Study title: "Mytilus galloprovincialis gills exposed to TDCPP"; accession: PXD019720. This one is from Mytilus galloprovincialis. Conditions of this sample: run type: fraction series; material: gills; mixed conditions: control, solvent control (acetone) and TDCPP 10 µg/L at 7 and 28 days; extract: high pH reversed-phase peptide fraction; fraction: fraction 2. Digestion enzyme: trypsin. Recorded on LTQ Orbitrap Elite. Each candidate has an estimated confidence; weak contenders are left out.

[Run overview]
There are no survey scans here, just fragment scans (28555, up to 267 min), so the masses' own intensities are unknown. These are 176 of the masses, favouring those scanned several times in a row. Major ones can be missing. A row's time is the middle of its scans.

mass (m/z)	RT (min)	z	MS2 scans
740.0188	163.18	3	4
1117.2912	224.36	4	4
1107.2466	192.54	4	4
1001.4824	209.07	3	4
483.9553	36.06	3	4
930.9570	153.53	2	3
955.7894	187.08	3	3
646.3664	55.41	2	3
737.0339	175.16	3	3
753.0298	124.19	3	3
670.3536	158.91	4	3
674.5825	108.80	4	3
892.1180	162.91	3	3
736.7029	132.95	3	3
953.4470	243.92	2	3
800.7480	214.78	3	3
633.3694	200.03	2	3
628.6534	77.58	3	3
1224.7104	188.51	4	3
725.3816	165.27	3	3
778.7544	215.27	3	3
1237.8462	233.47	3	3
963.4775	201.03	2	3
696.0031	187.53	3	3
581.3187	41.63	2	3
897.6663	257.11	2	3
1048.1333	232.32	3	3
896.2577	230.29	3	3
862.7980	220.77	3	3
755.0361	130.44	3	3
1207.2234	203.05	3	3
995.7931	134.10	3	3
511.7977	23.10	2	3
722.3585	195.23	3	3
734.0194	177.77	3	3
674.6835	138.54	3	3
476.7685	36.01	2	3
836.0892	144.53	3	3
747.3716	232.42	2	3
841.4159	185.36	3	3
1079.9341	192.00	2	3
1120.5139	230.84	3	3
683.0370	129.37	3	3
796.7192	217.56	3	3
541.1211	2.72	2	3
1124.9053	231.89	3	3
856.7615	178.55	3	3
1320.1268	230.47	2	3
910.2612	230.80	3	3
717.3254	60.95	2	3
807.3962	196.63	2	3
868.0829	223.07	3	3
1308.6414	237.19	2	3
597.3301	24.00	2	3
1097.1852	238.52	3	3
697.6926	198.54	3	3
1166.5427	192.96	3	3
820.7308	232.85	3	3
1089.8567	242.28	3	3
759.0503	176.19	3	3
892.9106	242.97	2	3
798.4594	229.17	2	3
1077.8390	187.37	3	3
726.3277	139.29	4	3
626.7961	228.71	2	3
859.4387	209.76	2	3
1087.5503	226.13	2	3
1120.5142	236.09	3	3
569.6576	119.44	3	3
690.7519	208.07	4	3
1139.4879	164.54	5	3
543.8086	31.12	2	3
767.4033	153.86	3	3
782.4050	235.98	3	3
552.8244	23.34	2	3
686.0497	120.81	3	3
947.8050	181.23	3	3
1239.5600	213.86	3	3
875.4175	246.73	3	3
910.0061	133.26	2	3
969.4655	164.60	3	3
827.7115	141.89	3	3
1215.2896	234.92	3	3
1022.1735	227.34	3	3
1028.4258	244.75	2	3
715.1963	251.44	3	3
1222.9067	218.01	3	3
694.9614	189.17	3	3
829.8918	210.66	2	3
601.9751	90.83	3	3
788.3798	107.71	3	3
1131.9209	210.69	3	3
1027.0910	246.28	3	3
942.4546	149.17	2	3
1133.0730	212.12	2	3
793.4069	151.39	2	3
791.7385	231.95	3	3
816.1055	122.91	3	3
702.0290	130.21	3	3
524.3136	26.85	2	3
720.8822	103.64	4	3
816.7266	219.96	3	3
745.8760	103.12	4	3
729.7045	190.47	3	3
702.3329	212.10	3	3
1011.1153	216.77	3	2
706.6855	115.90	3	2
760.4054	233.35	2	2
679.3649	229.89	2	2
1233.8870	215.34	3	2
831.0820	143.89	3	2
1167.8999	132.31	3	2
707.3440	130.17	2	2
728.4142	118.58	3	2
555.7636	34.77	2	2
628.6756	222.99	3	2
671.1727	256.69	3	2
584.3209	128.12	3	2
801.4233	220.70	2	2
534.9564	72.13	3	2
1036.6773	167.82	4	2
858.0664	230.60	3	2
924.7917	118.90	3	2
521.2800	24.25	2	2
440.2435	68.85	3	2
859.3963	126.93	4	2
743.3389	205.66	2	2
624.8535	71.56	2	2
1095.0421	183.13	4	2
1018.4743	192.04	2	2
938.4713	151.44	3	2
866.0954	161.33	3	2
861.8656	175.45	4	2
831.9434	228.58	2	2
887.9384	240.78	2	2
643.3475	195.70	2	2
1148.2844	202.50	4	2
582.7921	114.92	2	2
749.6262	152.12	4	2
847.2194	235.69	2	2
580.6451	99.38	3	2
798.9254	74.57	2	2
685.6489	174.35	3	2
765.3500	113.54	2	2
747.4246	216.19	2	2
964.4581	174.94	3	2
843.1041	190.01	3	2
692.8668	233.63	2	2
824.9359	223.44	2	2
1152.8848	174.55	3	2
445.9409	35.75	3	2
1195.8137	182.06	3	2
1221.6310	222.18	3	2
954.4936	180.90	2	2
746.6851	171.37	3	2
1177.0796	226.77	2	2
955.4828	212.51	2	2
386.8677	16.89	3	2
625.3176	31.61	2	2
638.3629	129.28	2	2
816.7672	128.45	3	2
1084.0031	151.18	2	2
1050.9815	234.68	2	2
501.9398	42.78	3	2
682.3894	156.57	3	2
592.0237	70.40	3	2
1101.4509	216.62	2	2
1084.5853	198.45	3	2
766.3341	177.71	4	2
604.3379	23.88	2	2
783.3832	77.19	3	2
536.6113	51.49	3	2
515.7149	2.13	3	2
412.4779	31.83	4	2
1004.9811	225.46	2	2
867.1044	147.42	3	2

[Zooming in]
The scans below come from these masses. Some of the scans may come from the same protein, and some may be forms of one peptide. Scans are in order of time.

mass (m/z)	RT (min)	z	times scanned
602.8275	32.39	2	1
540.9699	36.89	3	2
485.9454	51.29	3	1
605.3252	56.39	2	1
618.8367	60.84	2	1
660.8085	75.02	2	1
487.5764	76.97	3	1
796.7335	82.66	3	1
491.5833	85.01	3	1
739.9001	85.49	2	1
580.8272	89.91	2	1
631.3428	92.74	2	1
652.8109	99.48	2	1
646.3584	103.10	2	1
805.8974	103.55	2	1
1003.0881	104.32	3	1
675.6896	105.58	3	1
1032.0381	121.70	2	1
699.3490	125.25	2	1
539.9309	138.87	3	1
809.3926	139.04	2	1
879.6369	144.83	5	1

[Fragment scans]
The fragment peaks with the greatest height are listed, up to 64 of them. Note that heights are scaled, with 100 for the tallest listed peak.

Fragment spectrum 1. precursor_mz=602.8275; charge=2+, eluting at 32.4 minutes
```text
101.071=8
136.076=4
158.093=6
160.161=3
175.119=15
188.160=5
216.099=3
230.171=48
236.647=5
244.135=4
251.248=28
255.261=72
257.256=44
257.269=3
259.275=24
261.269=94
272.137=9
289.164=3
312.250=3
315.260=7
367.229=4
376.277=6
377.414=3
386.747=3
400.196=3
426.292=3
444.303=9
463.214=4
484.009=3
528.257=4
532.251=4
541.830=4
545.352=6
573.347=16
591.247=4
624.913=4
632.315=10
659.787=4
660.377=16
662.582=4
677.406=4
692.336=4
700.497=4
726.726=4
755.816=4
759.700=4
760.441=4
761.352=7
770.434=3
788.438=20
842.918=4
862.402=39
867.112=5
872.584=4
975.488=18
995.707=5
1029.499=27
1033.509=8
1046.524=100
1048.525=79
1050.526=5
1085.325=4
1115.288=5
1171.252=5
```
Annotated peaks: 175.12 -> y1; 289.16 -> y2; 632.32 -> y5; 761.35 -> y6; 862.40 -> y7; 444.30 -> b2; 573.35 -> b3; 660.38 -> b4; 788.44 -> b5; 158.09 -> y1-NH3; 272.14 -> y2-NH3; 400.20 -> y3-NH3; 528.26 -> y4-NH3; 426.29 -> b2-H2O; 770.43 -> b5-H2O; 315.26 -> a1; 545.35 -> a3; 760.44 -> a5; 101.07 -> immonium Q; 230.17 -> cleaved tag
Interpretation: [+229.1629]-ITESQQNR (0.98)

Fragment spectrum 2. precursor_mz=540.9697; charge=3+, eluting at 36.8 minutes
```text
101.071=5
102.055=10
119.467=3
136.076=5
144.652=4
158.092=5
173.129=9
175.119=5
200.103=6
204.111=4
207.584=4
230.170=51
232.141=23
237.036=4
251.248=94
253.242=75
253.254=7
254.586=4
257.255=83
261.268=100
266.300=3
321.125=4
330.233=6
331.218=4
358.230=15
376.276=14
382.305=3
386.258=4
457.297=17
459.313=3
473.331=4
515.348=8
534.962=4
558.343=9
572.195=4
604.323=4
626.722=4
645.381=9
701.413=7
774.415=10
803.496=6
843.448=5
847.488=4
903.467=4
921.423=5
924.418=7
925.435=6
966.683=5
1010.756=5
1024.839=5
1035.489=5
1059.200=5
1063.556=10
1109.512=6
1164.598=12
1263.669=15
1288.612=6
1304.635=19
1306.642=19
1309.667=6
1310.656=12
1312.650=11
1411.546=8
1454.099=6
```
Annotated peaks: 376.28 -> y1; 331.22 -> y3++; 847.49 -> y5; 1063.56 -> y7; 1164.60 -> y8; 1263.67 -> y9; 358.23 -> b1; 457.30 -> b2; 558.34 -> b3; 645.38 -> b4; 774.42 -> b5; 903.47 -> b6; 515.35 -> y2-NH3; 701.41 -> y4-NH3; 330.23 -> a1; 534.96 -> precursor-H2O+++; 101.07 -> immonium Q; 102.06 -> immonium E; 230.17 -> cleaved tag
Interpretation: [+229.1629]-QVTSEEGERK[+229.1629] (0.99)

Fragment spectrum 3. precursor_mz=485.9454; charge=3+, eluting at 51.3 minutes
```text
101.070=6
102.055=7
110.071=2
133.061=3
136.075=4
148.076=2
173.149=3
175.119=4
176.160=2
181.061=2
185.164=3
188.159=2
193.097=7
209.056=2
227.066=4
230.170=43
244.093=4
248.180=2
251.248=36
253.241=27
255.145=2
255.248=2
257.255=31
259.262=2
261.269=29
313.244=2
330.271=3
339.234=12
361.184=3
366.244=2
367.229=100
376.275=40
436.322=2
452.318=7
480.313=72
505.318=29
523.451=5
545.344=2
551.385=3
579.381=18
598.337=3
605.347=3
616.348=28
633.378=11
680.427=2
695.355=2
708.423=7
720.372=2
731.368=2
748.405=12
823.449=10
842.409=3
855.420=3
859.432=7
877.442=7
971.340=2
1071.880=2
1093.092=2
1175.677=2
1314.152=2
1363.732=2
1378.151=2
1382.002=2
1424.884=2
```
Annotated peaks: 376.28 -> y1; 505.32 -> y2; 633.38 -> y3; 748.41 -> y4; 877.44 -> y5; 367.23 -> b1; 480.31 -> b2; 579.38 -> b3; 708.42 -> b4; 823.45 -> b5; 616.35 -> y3-NH3; 859.43 -> y5-H2O; 339.23 -> a1; 452.32 -> a2; 551.39 -> a3; 680.43 -> a4; 244.09 -> int DQ; 101.07 -> immonium Q; 102.06 -> immonium E; 110.07 -> immonium H; 230.17 -> cleaved tag
Interpretation: [+229.1629]-HLVEDQEK[+229.1629] (0.99)

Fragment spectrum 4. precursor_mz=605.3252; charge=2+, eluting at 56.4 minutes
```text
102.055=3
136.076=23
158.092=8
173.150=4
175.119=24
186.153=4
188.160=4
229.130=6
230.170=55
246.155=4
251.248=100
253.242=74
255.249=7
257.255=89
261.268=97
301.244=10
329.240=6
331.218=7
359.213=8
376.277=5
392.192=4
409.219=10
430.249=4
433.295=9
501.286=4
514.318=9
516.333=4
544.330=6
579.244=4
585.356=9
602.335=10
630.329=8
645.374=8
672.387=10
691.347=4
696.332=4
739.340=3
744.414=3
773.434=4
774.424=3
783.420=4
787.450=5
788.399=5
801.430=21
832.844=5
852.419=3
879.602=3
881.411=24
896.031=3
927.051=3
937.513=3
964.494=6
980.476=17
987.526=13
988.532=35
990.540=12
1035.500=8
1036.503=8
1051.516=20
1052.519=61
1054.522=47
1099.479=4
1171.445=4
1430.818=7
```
Annotated peaks: 175.12 -> y1; 246.16 -> y2; 409.22 -> y3; 696.33 -> y6; 881.41 -> y8; 329.24 -> b1; 514.32 -> b3; 585.36 -> b4; 672.39 -> b5; 801.43 -> b6; 964.49 -> b7; 158.09 -> y1-NH3; 229.13 -> y2-NH3; 392.19 -> y3-NH3; 783.42 -> b6-H2O; 301.24 -> a1; 773.43 -> a6; 102.06 -> immonium E; 136.08 -> immonium Y; 230.17 -> cleaved tag
Interpretation: [+229.1629]-VGQASEYAR (0.95)

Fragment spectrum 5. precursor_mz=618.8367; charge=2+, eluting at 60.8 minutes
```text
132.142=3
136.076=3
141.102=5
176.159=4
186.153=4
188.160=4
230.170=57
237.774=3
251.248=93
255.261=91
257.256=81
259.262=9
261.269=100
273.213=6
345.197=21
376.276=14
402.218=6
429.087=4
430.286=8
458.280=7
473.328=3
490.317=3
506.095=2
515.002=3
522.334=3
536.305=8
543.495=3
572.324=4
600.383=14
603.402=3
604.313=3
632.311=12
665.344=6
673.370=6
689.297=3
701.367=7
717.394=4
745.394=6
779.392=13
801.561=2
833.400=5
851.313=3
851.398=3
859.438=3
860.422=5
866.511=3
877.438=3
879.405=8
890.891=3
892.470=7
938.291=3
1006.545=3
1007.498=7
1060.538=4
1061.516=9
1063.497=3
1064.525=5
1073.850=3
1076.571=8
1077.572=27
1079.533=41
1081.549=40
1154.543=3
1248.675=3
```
Annotated peaks: 376.28 -> y1; 536.31 -> y2; 779.39 -> y5; 892.47 -> y6; 345.20 -> b1; 458.28 -> b2; 701.37 -> b5; 430.29 -> a2; 673.37 -> a5; 230.17 -> cleaved tag
Interpretation: [+229.1629]-DLAGDC[+57.0215]K[+229.1629] (0.85)

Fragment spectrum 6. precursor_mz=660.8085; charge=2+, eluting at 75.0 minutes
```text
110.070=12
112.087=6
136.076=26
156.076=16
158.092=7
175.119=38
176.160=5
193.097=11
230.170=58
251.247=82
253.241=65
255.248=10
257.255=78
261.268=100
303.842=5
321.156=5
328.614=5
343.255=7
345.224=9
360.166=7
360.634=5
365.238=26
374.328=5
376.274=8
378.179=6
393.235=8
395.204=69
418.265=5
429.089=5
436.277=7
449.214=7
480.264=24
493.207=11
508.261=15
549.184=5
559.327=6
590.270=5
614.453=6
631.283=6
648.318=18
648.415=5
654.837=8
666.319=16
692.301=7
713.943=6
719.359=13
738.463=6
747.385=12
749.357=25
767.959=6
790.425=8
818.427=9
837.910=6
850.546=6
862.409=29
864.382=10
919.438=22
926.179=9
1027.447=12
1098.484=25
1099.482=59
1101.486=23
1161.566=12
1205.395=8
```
Annotated peaks: 175.12 -> y1; 395.20 -> y3; 666.32 -> y6; 393.24 -> b1; 508.26 -> b2; 158.09 -> y1-NH3; 321.16 -> y2-NH3; 378.18 -> y3-NH3; 493.21 -> y4-NH3; 749.36 -> y7-CH4SO; 864.38 -> y8-CH4SO; 648.32 -> b4-CH4SO; 747.39 -> b5-CH4SO; 862.41 -> b6-CH4SO; 919.44 -> b7-CH4SO; 365.24 -> a1; 480.26 -> a2; 112.09 -> immonium R-NH3; 136.08 -> immonium Y; 230.17 -> cleaved tag
Interpretation: [+229.1629]-YDM[+15.9949]GVDGYR (0.98)

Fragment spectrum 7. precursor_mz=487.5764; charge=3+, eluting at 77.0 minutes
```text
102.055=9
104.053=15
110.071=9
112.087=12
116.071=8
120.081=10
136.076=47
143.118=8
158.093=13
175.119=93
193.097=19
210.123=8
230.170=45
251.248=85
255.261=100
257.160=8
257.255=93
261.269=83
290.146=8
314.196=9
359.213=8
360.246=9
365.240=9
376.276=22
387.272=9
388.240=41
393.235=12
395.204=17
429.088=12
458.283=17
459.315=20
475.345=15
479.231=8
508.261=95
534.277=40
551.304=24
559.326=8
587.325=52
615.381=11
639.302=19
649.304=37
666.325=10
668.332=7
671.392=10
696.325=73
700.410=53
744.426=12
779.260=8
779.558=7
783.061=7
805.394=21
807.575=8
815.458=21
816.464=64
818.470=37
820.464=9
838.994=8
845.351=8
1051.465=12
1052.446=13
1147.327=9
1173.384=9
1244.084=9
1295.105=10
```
Relative to scan 6, the neutral mass is about 140.10 Da heavier. Shared peaks include that scan's b1, b2 and y1.
Annotated peaks: 175.12 -> y1; 551.30 -> y4; 393.24 -> b1; 508.26 -> b2; 639.30 -> b3; 696.33 -> b4; 158.09 -> y1-NH3; 314.20 -> y2-NH3; 534.28 -> y4-NH3; 649.30 -> y5-NH3; 805.39 -> y7-NH3; 1051.47 -> y9-NH3; 365.24 -> a1; 668.33 -> a4; 104.05 -> immonium M; 112.09 -> immonium R-NH3; 136.08 -> immonium Y; 230.17 -> cleaved tag
Interpretation: [+229.1629]-YDMGVDGYRR (0.99)

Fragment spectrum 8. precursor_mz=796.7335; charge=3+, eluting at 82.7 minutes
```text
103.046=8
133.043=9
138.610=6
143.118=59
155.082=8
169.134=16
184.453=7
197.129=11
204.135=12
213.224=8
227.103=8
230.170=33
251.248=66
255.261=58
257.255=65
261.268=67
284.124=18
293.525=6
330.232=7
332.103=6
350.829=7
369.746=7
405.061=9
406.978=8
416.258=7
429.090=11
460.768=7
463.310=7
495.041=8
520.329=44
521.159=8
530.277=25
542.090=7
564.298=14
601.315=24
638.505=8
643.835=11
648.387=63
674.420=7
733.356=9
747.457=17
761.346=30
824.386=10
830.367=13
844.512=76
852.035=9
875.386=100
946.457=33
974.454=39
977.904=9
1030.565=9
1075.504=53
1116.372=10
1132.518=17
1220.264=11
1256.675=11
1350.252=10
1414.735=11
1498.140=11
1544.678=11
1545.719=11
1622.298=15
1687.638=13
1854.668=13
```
Annotated peaks: 463.31 -> y2; 520.33 -> y3; 648.39 -> y4; 747.46 -> y5; 844.51 -> y6; 1030.57 -> y8; 1256.68 -> y10; 1414.74 -> y12; 530.28 -> b3; 601.32 -> b4; 761.35 -> b5; 875.39 -> b6; 974.45 -> b7; 1075.50 -> b8; 1132.52 -> b9; 1544.68 -> b13; 946.46 -> a7; 155.08 -> int GP; 169.13 -> int PV-CO; 197.13 -> int PV; 227.10 -> int PE; 284.12 -> int GPE; 133.04 -> immonium C(cam); 230.17 -> cleaved tag
Interpretation: [+229.1629]-GNEAC[+57.0215]NVTGPEGEPVQGSK[+229.1629] (0.99)

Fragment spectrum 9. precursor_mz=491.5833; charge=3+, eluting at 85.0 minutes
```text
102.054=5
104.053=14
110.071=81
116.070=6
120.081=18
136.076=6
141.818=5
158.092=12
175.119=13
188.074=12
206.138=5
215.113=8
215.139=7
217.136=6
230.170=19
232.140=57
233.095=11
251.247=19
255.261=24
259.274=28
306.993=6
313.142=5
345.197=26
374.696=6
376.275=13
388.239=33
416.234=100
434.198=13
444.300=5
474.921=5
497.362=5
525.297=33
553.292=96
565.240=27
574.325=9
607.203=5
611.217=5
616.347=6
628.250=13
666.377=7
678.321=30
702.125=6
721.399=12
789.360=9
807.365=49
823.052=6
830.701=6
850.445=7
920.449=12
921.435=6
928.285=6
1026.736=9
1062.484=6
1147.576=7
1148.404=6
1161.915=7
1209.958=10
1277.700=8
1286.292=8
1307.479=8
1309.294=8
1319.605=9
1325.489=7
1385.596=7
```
Annotated peaks: 175.12 -> y1; 232.14 -> y2; 434.20 -> y4; 565.24 -> y5; 678.32 -> y6; 807.37 -> y7; 920.45 -> y8; 345.20 -> b1; 416.23 -> b2; 553.29 -> b3; 666.38 -> b4; 158.09 -> y1-NH3; 215.11 -> y2-NH3; 789.36 -> y7-H2O; 388.24 -> a2; 525.30 -> a3; 102.05 -> immonium E; 104.05 -> immonium M; 110.07 -> immonium H; 230.17 -> cleaved tag
Interpretation: [+229.1629]-DAHLELMSDGR (0.99)

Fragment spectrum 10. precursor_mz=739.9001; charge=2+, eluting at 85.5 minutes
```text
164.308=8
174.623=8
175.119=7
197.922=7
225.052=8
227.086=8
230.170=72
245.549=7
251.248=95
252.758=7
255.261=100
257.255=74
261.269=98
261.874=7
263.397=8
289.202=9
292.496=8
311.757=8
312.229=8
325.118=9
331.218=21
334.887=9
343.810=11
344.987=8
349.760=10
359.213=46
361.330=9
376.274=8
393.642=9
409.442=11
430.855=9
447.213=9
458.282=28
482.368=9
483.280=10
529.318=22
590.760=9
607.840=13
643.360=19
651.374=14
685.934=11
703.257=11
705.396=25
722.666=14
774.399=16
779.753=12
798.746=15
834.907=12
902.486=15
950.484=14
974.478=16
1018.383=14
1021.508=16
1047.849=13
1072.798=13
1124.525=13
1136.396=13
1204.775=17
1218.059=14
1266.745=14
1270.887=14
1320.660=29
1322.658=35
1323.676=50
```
Annotated peaks: 376.27 -> y1; 705.40 -> y4; 950.48 -> y6; 1021.51 -> y7; 359.21 -> b1; 458.28 -> b2; 529.32 -> b3; 643.36 -> b4; 774.40 -> b5; 974.48 -> b7; 331.22 -> a1; 230.17 -> cleaved tag
Interpretation: [+229.1629]-EVANMAEEK[+229.1629] (0.99)

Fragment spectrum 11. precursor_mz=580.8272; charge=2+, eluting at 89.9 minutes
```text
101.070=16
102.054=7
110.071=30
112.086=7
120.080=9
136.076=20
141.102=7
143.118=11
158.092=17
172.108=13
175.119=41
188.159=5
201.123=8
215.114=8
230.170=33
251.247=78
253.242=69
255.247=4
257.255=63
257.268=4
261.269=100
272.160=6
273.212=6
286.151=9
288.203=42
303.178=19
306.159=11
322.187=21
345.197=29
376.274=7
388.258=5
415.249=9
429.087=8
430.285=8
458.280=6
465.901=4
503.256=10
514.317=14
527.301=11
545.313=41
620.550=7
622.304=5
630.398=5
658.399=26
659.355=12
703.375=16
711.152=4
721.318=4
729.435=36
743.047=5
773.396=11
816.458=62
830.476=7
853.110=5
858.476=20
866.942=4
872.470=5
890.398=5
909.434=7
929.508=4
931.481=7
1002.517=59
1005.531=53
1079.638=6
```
Annotated peaks: 175.12 -> y1; 303.18 -> y3; 503.26 -> y5; 703.38 -> y7; 816.46 -> y8; 345.20 -> b1; 458.28 -> b2; 545.31 -> b3; 658.40 -> b4; 729.44 -> b5; 858.48 -> b6; 929.51 -> b7; 158.09 -> y1-NH3; 215.11 -> y2-NH3; 286.15 -> y3-NH3; 527.30 -> b3-H2O; 430.29 -> a2; 630.40 -> a4; 272.16 -> int SLA; 102.05 -> immonium E; 112.09 -> immonium R-NH3; 230.17 -> cleaved tag
Interpretation: [+229.1629]-DISLAEAGR (0.99)

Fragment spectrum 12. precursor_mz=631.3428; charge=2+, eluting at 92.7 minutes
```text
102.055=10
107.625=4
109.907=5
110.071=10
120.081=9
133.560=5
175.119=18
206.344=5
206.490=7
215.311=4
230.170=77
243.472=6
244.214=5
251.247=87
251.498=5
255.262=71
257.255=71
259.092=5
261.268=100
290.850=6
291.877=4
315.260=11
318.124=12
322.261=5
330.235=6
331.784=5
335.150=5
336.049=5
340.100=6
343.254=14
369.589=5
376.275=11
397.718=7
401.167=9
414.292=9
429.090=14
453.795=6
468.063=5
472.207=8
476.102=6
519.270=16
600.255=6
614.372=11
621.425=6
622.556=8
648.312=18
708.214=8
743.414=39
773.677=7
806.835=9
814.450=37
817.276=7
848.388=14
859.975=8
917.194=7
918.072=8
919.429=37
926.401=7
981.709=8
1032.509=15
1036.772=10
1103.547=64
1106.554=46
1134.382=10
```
Annotated peaks: 175.12 -> y1; 335.15 -> y2; 519.27 -> y4; 648.31 -> y5; 848.39 -> y7; 919.43 -> y8; 343.25 -> b1; 414.29 -> b2; 614.37 -> b4; 743.41 -> b5; 814.45 -> b6; 318.12 -> y2-NH3; 315.26 -> a1; 401.17 -> int AAEE; 102.06 -> immonium E; 230.17 -> cleaved tag
Interpretation: [+229.1629]-IAAEEALC[+57.0215]R (0.95)

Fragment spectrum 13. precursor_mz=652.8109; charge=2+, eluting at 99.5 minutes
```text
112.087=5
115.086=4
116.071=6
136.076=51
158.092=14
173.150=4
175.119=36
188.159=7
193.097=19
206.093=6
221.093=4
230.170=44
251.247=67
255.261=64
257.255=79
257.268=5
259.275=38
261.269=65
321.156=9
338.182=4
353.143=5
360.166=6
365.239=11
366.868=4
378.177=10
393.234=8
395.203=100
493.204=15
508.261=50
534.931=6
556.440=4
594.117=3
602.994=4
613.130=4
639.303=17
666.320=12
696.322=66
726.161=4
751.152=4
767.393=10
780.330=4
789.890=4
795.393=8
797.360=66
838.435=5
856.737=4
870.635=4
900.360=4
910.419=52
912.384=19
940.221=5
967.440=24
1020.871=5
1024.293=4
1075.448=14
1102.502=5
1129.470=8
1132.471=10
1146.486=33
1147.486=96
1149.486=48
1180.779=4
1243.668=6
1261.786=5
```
Relative to scan 6, this peptide measures about 16.00 Da lighter. The peaks in common include scan 6's b1, b2, y1, y3 and y6.
Annotated peaks: 175.12 -> y1; 338.18 -> y2; 395.20 -> y3; 666.32 -> y6; 797.36 -> y7; 912.38 -> y8; 393.23 -> b1; 508.26 -> b2; 639.30 -> b3; 696.32 -> b4; 795.39 -> b5; 910.42 -> b6; 967.44 -> b7; 158.09 -> y1-NH3; 321.16 -> y2-NH3; 378.18 -> y3-NH3; 493.20 -> y4-NH3; 780.33 -> y7-NH3; 365.24 -> a1; 767.39 -> a5; 193.10 -> int GY-CO; 221.09 -> int GY; 112.09 -> immonium R-NH3; 136.08 -> immonium Y; 230.17 -> cleaved tag
Interpretation: [+229.1629]-YDMGVDGYR (0.99)

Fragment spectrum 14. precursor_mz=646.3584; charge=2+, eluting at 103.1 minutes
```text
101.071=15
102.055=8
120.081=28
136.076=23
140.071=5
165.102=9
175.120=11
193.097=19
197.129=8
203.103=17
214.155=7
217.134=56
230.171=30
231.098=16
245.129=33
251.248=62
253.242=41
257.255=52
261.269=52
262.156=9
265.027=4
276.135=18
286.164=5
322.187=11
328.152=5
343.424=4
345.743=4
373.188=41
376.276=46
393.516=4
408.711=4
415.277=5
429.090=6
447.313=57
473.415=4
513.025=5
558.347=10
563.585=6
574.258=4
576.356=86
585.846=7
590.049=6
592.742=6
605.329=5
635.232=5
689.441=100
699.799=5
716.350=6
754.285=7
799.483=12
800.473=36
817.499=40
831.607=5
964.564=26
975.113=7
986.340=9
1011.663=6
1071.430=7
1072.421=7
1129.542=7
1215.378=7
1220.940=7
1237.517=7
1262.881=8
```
Annotated peaks: 376.28 -> y1; 447.31 -> y2; 576.36 -> y3; 689.44 -> y4; 817.50 -> y5; 964.56 -> y6; 231.10 -> b2; 328.15 -> b3; 558.35 -> y3-H2O; 799.48 -> y5-H2O; 800.47 -> y5-NH3; 203.10 -> a2; 217.13 -> int PF-CO; 245.13 -> int PF; 276.14 -> int FQ; 373.19 -> int PFQ; 101.07 -> immonium Q; 102.06 -> immonium E; 120.08 -> immonium F; 230.17 -> cleaved tag
Interpretation: TEPFQLEAK[+229.1629] (0.99)

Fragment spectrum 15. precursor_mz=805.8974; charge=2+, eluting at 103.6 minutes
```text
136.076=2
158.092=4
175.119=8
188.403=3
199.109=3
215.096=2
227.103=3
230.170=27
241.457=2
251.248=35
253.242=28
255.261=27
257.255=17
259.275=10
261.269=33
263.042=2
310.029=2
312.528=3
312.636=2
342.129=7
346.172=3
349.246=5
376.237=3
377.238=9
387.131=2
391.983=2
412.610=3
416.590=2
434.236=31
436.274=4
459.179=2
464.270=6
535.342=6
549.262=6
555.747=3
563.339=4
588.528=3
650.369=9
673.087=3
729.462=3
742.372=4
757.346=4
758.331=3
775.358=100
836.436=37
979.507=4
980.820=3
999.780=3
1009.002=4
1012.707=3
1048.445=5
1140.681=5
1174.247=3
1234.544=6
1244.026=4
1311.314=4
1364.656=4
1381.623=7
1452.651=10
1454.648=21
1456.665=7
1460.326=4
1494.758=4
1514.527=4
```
Annotated peaks: 175.12 -> y1; 434.24 -> y4; 549.26 -> y5; 775.36 -> y7; 1048.45 -> y10; 1234.54 -> y12; 377.24 -> b1; 464.27 -> b2; 563.34 -> b3; 650.37 -> b4; 836.44 -> b6; 158.09 -> y1-NH3; 346.17 -> y3-NH3; 757.35 -> y7-H2O; 758.33 -> y7-NH3; 349.25 -> a1; 436.27 -> a2; 535.34 -> a3; 199.11 -> int PE-CO; 227.10 -> int PE; 342.13 -> int DPE; 230.17 -> cleaved tag
Interpretation: [+229.1629]-FSVSADPEDATSR (0.99)

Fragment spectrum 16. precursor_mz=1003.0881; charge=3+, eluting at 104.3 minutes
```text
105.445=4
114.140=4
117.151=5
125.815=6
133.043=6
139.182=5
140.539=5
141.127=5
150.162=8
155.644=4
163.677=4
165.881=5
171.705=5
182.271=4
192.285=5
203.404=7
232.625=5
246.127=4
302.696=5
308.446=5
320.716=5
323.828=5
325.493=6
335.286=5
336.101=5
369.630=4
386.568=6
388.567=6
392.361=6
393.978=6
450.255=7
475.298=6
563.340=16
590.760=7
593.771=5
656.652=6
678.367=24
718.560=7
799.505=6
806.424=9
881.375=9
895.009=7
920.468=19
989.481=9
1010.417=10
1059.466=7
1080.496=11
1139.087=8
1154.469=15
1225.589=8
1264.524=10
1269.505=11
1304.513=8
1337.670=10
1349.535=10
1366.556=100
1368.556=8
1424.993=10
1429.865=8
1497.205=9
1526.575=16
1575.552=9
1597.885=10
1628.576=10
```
Annotated peaks: 881.38 -> y8; 1010.42 -> y9; 1154.47 -> y11; 1269.51 -> y12; 1366.56 -> y13; 1526.58 -> y14; 450.26 -> b2; 563.34 -> b3; 678.37 -> b4; 806.42 -> b5; 920.47 -> b6; 1080.50 -> b7; 1349.54 -> y13-NH3; 133.04 -> immonium C(cam)
Interpretation: [+229.1629]-GYLDQNC[+57.0215]QC[+57.0215]IC[+57.0215]PDGSEEC[+57.0215]TSGATR (0.99)

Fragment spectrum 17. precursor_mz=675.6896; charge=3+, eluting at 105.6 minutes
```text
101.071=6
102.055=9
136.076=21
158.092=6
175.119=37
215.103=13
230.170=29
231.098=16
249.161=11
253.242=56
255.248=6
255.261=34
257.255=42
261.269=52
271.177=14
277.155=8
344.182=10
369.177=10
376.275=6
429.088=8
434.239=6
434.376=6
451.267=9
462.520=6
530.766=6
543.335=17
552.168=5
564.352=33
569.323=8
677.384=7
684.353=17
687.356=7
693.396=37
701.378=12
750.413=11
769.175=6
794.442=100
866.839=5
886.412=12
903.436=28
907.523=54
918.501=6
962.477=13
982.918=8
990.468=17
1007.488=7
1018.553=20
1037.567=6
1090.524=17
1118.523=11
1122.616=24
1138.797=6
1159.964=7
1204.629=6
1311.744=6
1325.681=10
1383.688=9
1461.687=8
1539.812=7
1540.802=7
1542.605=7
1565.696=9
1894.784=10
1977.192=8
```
Annotated peaks: 175.12 -> y1; 451.27 -> y3; 564.35 -> y4; 693.40 -> y5; 794.44 -> y6; 907.52 -> y7; 1122.62 -> y9; 701.38 -> b4; 903.44 -> b6; 990.47 -> b7; 1118.52 -> b8; 1461.69 -> b11; 158.09 -> y1-NH3; 271.18 -> y2-NH3; 434.24 -> y3-NH3; 1018.55 -> y8-NH3; 569.32 -> b3-NH3; 684.35 -> b4-NH3; 886.41 -> b6-NH3; 962.48 -> a7; 231.10 -> int TE; 249.16 -> int LY-CO; 277.16 -> int LY; 344.18 -> int ITE; 101.07 -> immonium Q; 102.06 -> immonium E; 136.08 -> immonium Y; 230.17 -> cleaved tag
Interpretation: [+229.1629]-RAEDSDSQITELYIR (0.99)

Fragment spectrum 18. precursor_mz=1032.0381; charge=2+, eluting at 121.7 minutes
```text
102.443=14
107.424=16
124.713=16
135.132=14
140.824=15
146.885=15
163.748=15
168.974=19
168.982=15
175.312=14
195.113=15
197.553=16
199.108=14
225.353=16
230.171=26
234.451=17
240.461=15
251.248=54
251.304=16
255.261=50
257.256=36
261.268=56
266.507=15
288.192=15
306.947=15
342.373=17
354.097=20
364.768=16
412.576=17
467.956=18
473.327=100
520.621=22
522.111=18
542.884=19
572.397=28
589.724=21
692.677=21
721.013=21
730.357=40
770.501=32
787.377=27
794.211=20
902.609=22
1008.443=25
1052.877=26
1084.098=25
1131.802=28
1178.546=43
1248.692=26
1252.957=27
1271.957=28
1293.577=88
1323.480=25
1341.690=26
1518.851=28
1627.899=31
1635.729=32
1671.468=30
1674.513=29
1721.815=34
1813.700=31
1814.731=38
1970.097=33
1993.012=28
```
Annotated peaks: 473.33 -> y2; 572.40 -> y3; 770.50 -> y5; 730.36 -> b5; 787.38 -> b6; 1178.55 -> b9; 1293.58 -> b10; 230.17 -> cleaved tag
Interpretation: [+229.1629]-GDEAQGYLDDPTVPK[+229.1629] (0.90)

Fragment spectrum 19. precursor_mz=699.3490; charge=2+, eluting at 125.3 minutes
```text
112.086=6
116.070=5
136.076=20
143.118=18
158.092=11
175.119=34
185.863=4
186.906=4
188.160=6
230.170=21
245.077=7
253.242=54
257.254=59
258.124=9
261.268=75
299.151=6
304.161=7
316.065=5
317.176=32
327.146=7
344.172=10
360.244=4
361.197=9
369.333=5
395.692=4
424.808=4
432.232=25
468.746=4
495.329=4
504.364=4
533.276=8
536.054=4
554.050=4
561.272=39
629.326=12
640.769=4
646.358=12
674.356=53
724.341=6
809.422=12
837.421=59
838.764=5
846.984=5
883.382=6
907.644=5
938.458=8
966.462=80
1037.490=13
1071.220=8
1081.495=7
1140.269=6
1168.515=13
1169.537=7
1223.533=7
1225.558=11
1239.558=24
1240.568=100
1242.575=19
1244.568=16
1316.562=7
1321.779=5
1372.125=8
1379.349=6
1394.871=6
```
Annotated peaks: 175.12 -> y1; 361.20 -> y2; 724.34 -> y5; 1081.50 -> y8; 432.23 -> b2; 561.27 -> b3; 674.36 -> b4; 837.42 -> b5; 966.46 -> b6; 1037.49 -> b7; 158.09 -> y1-NH3; 344.17 -> y2-NH3; 533.28 -> a3; 646.36 -> a4; 809.42 -> a5; 112.09 -> immonium R-NH3; 136.08 -> immonium Y; 230.17 -> cleaved tag
Interpretation: [+229.1629]-SDELYEAWR (0.99)

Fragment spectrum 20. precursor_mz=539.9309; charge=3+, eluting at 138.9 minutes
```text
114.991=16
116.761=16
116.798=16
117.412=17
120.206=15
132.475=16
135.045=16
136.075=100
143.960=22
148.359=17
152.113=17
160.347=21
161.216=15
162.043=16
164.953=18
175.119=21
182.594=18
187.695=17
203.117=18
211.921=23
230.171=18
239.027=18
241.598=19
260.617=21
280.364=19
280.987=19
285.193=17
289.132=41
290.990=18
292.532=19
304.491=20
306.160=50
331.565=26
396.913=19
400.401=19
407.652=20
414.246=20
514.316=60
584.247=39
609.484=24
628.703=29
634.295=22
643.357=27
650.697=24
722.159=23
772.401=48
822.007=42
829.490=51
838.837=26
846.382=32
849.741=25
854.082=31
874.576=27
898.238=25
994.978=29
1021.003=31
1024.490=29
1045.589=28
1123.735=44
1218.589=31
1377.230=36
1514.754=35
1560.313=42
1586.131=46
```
Annotated peaks: 175.12 -> y1; 306.16 -> y2; 584.25 -> y4; 846.38 -> y6; 514.32 -> b3; 643.36 -> b4; 772.40 -> b5; 289.13 -> y2-NH3; 136.08 -> immonium Y; 230.17 -> cleaved tag
Interpretation: [+229.1629]-NAVEEYVYDMR (0.99)

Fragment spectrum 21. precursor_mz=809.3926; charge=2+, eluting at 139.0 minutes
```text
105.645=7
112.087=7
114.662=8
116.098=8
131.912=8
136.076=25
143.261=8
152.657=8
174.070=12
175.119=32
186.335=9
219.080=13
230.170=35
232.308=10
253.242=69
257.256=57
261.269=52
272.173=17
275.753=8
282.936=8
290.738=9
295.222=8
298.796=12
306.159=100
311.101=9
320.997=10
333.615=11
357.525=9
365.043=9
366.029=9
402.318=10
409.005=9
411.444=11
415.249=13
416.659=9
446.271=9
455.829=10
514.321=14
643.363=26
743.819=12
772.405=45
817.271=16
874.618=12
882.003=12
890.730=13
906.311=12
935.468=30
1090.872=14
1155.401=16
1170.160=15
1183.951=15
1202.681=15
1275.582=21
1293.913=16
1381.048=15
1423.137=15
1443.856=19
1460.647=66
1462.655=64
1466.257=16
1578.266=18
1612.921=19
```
The same neutral mass as scan 20, at another charge and at about the same time. Recurring here: that scan's b3, b4, b5, y1 and y2.
Annotated peaks: 175.12 -> y1; 306.16 -> y2; 415.25 -> b2; 514.32 -> b3; 643.36 -> b4; 772.41 -> b5; 935.47 -> b6; 112.09 -> immonium R-NH3; 136.08 -> immonium Y; 230.17 -> cleaved tag
Interpretation: [+229.1629]-NAVEEYVYDMR (0.99)

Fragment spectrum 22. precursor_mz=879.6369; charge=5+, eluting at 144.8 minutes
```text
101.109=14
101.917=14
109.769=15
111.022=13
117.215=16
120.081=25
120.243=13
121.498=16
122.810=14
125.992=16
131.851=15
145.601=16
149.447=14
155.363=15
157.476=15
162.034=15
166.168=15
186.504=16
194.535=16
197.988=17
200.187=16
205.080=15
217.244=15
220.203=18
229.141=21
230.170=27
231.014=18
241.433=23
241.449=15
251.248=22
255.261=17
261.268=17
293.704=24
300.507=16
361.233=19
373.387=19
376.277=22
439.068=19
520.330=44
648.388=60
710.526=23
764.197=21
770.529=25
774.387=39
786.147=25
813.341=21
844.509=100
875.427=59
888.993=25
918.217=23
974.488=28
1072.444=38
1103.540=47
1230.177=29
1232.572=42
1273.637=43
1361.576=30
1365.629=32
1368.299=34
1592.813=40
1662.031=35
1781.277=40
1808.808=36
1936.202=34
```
Compared with scan 8, the neutral mass is about 2005.97 Da heavier. The peaks in common include that scan's y3, y4 and y6.
Annotated peaks: 376.28 -> y1; 520.33 -> y3; 648.39 -> y4; 844.51 -> y6; 774.39 -> b6; 875.43 -> b7; 974.49 -> b8; 1103.54 -> b9; 1365.63 -> b11; 120.08 -> immonium F; 230.17 -> cleaved tag
Interpretation: [+229.1629]-SVGDGETVEFDVVEGEK[+229.1629]GNEAC[+57.0215]NVTGPEGEPVQGSK[+229.1629] (0.90)

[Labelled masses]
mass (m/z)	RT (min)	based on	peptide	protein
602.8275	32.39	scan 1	[+229.1629]-ITESQQNR	Myosin heavy chain 6/7 (A0A8B6H9X2)
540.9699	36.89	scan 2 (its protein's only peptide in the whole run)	[+229.1629]-QVTSEEGERK[+229.1629]	Ras-related protein Rab-6A (A0A8B6CTB8) (rests on one peptide)
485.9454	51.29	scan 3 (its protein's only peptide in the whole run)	[+229.1629]-HLVEDQEK[+229.1629]	Mitochondria-eating protein C-terminal domain-containing protein (A0A8B6DQT5) (rests on one peptide)
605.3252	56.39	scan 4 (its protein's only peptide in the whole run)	[+229.1629]-VGQASEYAR	Pre-mRNA-splicing factor CDC5/CEF1 (A0A8B6CIP4) (rests on one peptide)
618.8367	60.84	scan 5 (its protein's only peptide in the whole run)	[+229.1629]-DLAGDC[+57.0215]K[+229.1629]	Fibrinogen C-terminal domain-containing protein (A0A8B6GTD9) (rests on one peptide)
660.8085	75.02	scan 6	[+229.1629]-YDM[+15.9949]GVDGYR	Y-box-binding protein 1 (A0A8B6CIF3)
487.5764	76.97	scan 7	[+229.1629]-YDMGVDGYRR	Y-box-binding protein 1 (A0A8B6CIF3)
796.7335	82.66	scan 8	[+229.1629]-GNEAC[+57.0215]NVTGPEGEPVQGSK[+229.1629]	Y-box-binding protein 1 (A0A8B6CIF3)
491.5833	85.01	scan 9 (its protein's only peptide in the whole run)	[+229.1629]-DAHLELMSDGR	aralkylamine N-acetyltransferase (A0A8B6CE05) (rests on one peptide)
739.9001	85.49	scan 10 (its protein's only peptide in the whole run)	[+229.1629]-EVANMAEEK[+229.1629]	2-oxoisovalerate dehydrogenase E1 component beta subunit (A0A8B6CTD7) (rests on one peptide)
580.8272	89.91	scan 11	[+229.1629]-DISLAEAGR	Paired amphipathic helix protein Sin3a (A0A8B6GTB7)
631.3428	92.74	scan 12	[+229.1629]-IAAEEALC[+57.0215]R	Paired amphipathic helix protein Sin3a (A0A8B6GTB7)
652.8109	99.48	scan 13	[+229.1629]-YDMGVDGYR	Y-box-binding protein 1 (A0A8B6CIF3)
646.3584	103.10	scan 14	TEPFQLEAK[+229.1629]	Heat shock 70kDa protein 4 (A0A8B6HQH7)
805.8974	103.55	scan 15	[+229.1629]-FSVSADPEDATSR	Sperm flagellar protein 2 (A0A8B6BJV7)
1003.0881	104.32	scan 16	[+229.1629]-GYLDQNC[+57.0215]QC[+57.0215]IC[+57.0215]PDGSEEC[+57.0215]TSGATR	Metalloendopeptidase (A0A8B6CNH6)
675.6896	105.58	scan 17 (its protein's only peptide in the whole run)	[+229.1629]-RAEDSDSQITELYIR	Dysbindin (A0A8B6DKF9) (rests on one peptide)
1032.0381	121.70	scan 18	[+229.1629]-GDEAQGYLDDPTVPK[+229.1629]	Glucose-6-phosphate 1-dehydrogenase (A0A8B6F4F8)
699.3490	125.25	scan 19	[+229.1629]-SDELYEAWR	Glucose-6-phosphate 1-dehydrogenase (A0A8B6F4F8)
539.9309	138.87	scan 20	[+229.1629]-NAVEEYVYDMR	Heat shock 70kDa protein 4 (A0A8B6HQH7)
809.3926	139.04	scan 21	[+229.1629]-NAVEEYVYDMR	Heat shock 70kDa protein 4 (A0A8B6HQH7)
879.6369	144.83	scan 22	[+229.1629]-SVGDGETVEFDVVEGEK[+229.1629]GNEAC[+57.0215]NVTGPEGEPVQGSK[+229.1629]	Y-box-binding protein 1 (A0A8B6CIF3)

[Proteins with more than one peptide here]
- Scans 6, 7, 8, 13 and 22: 4 peptides of Y-box-binding protein 1 (MGAL_10B092435, A0A8B6CIF3). These scans cover residues 66-101 and 189-198 of its 284 residues.
- Scans 11 and 12: 2 peptides of Paired amphipathic helix protein Sin3a (MGAL_10B093461, A0A8B6GTB7). These scans cover residues 408-416 and 916-924 of its 1270 residues.
- Scans 14, 20 and 21: 2 peptides of Heat shock 70kDa protein 4 (MGAL_10B001456, A0A8B6HQH7). These scans cover residues 437-445 and 628-638 of its 652 residues.
- Scans 18 and 19: 2 peptides of Glucose-6-phosphate 1-dehydrogenase (MGAL_10B052569, A0A8B6F4F8). These scans cover residues 348-362 and 488-496 of its 552 residues.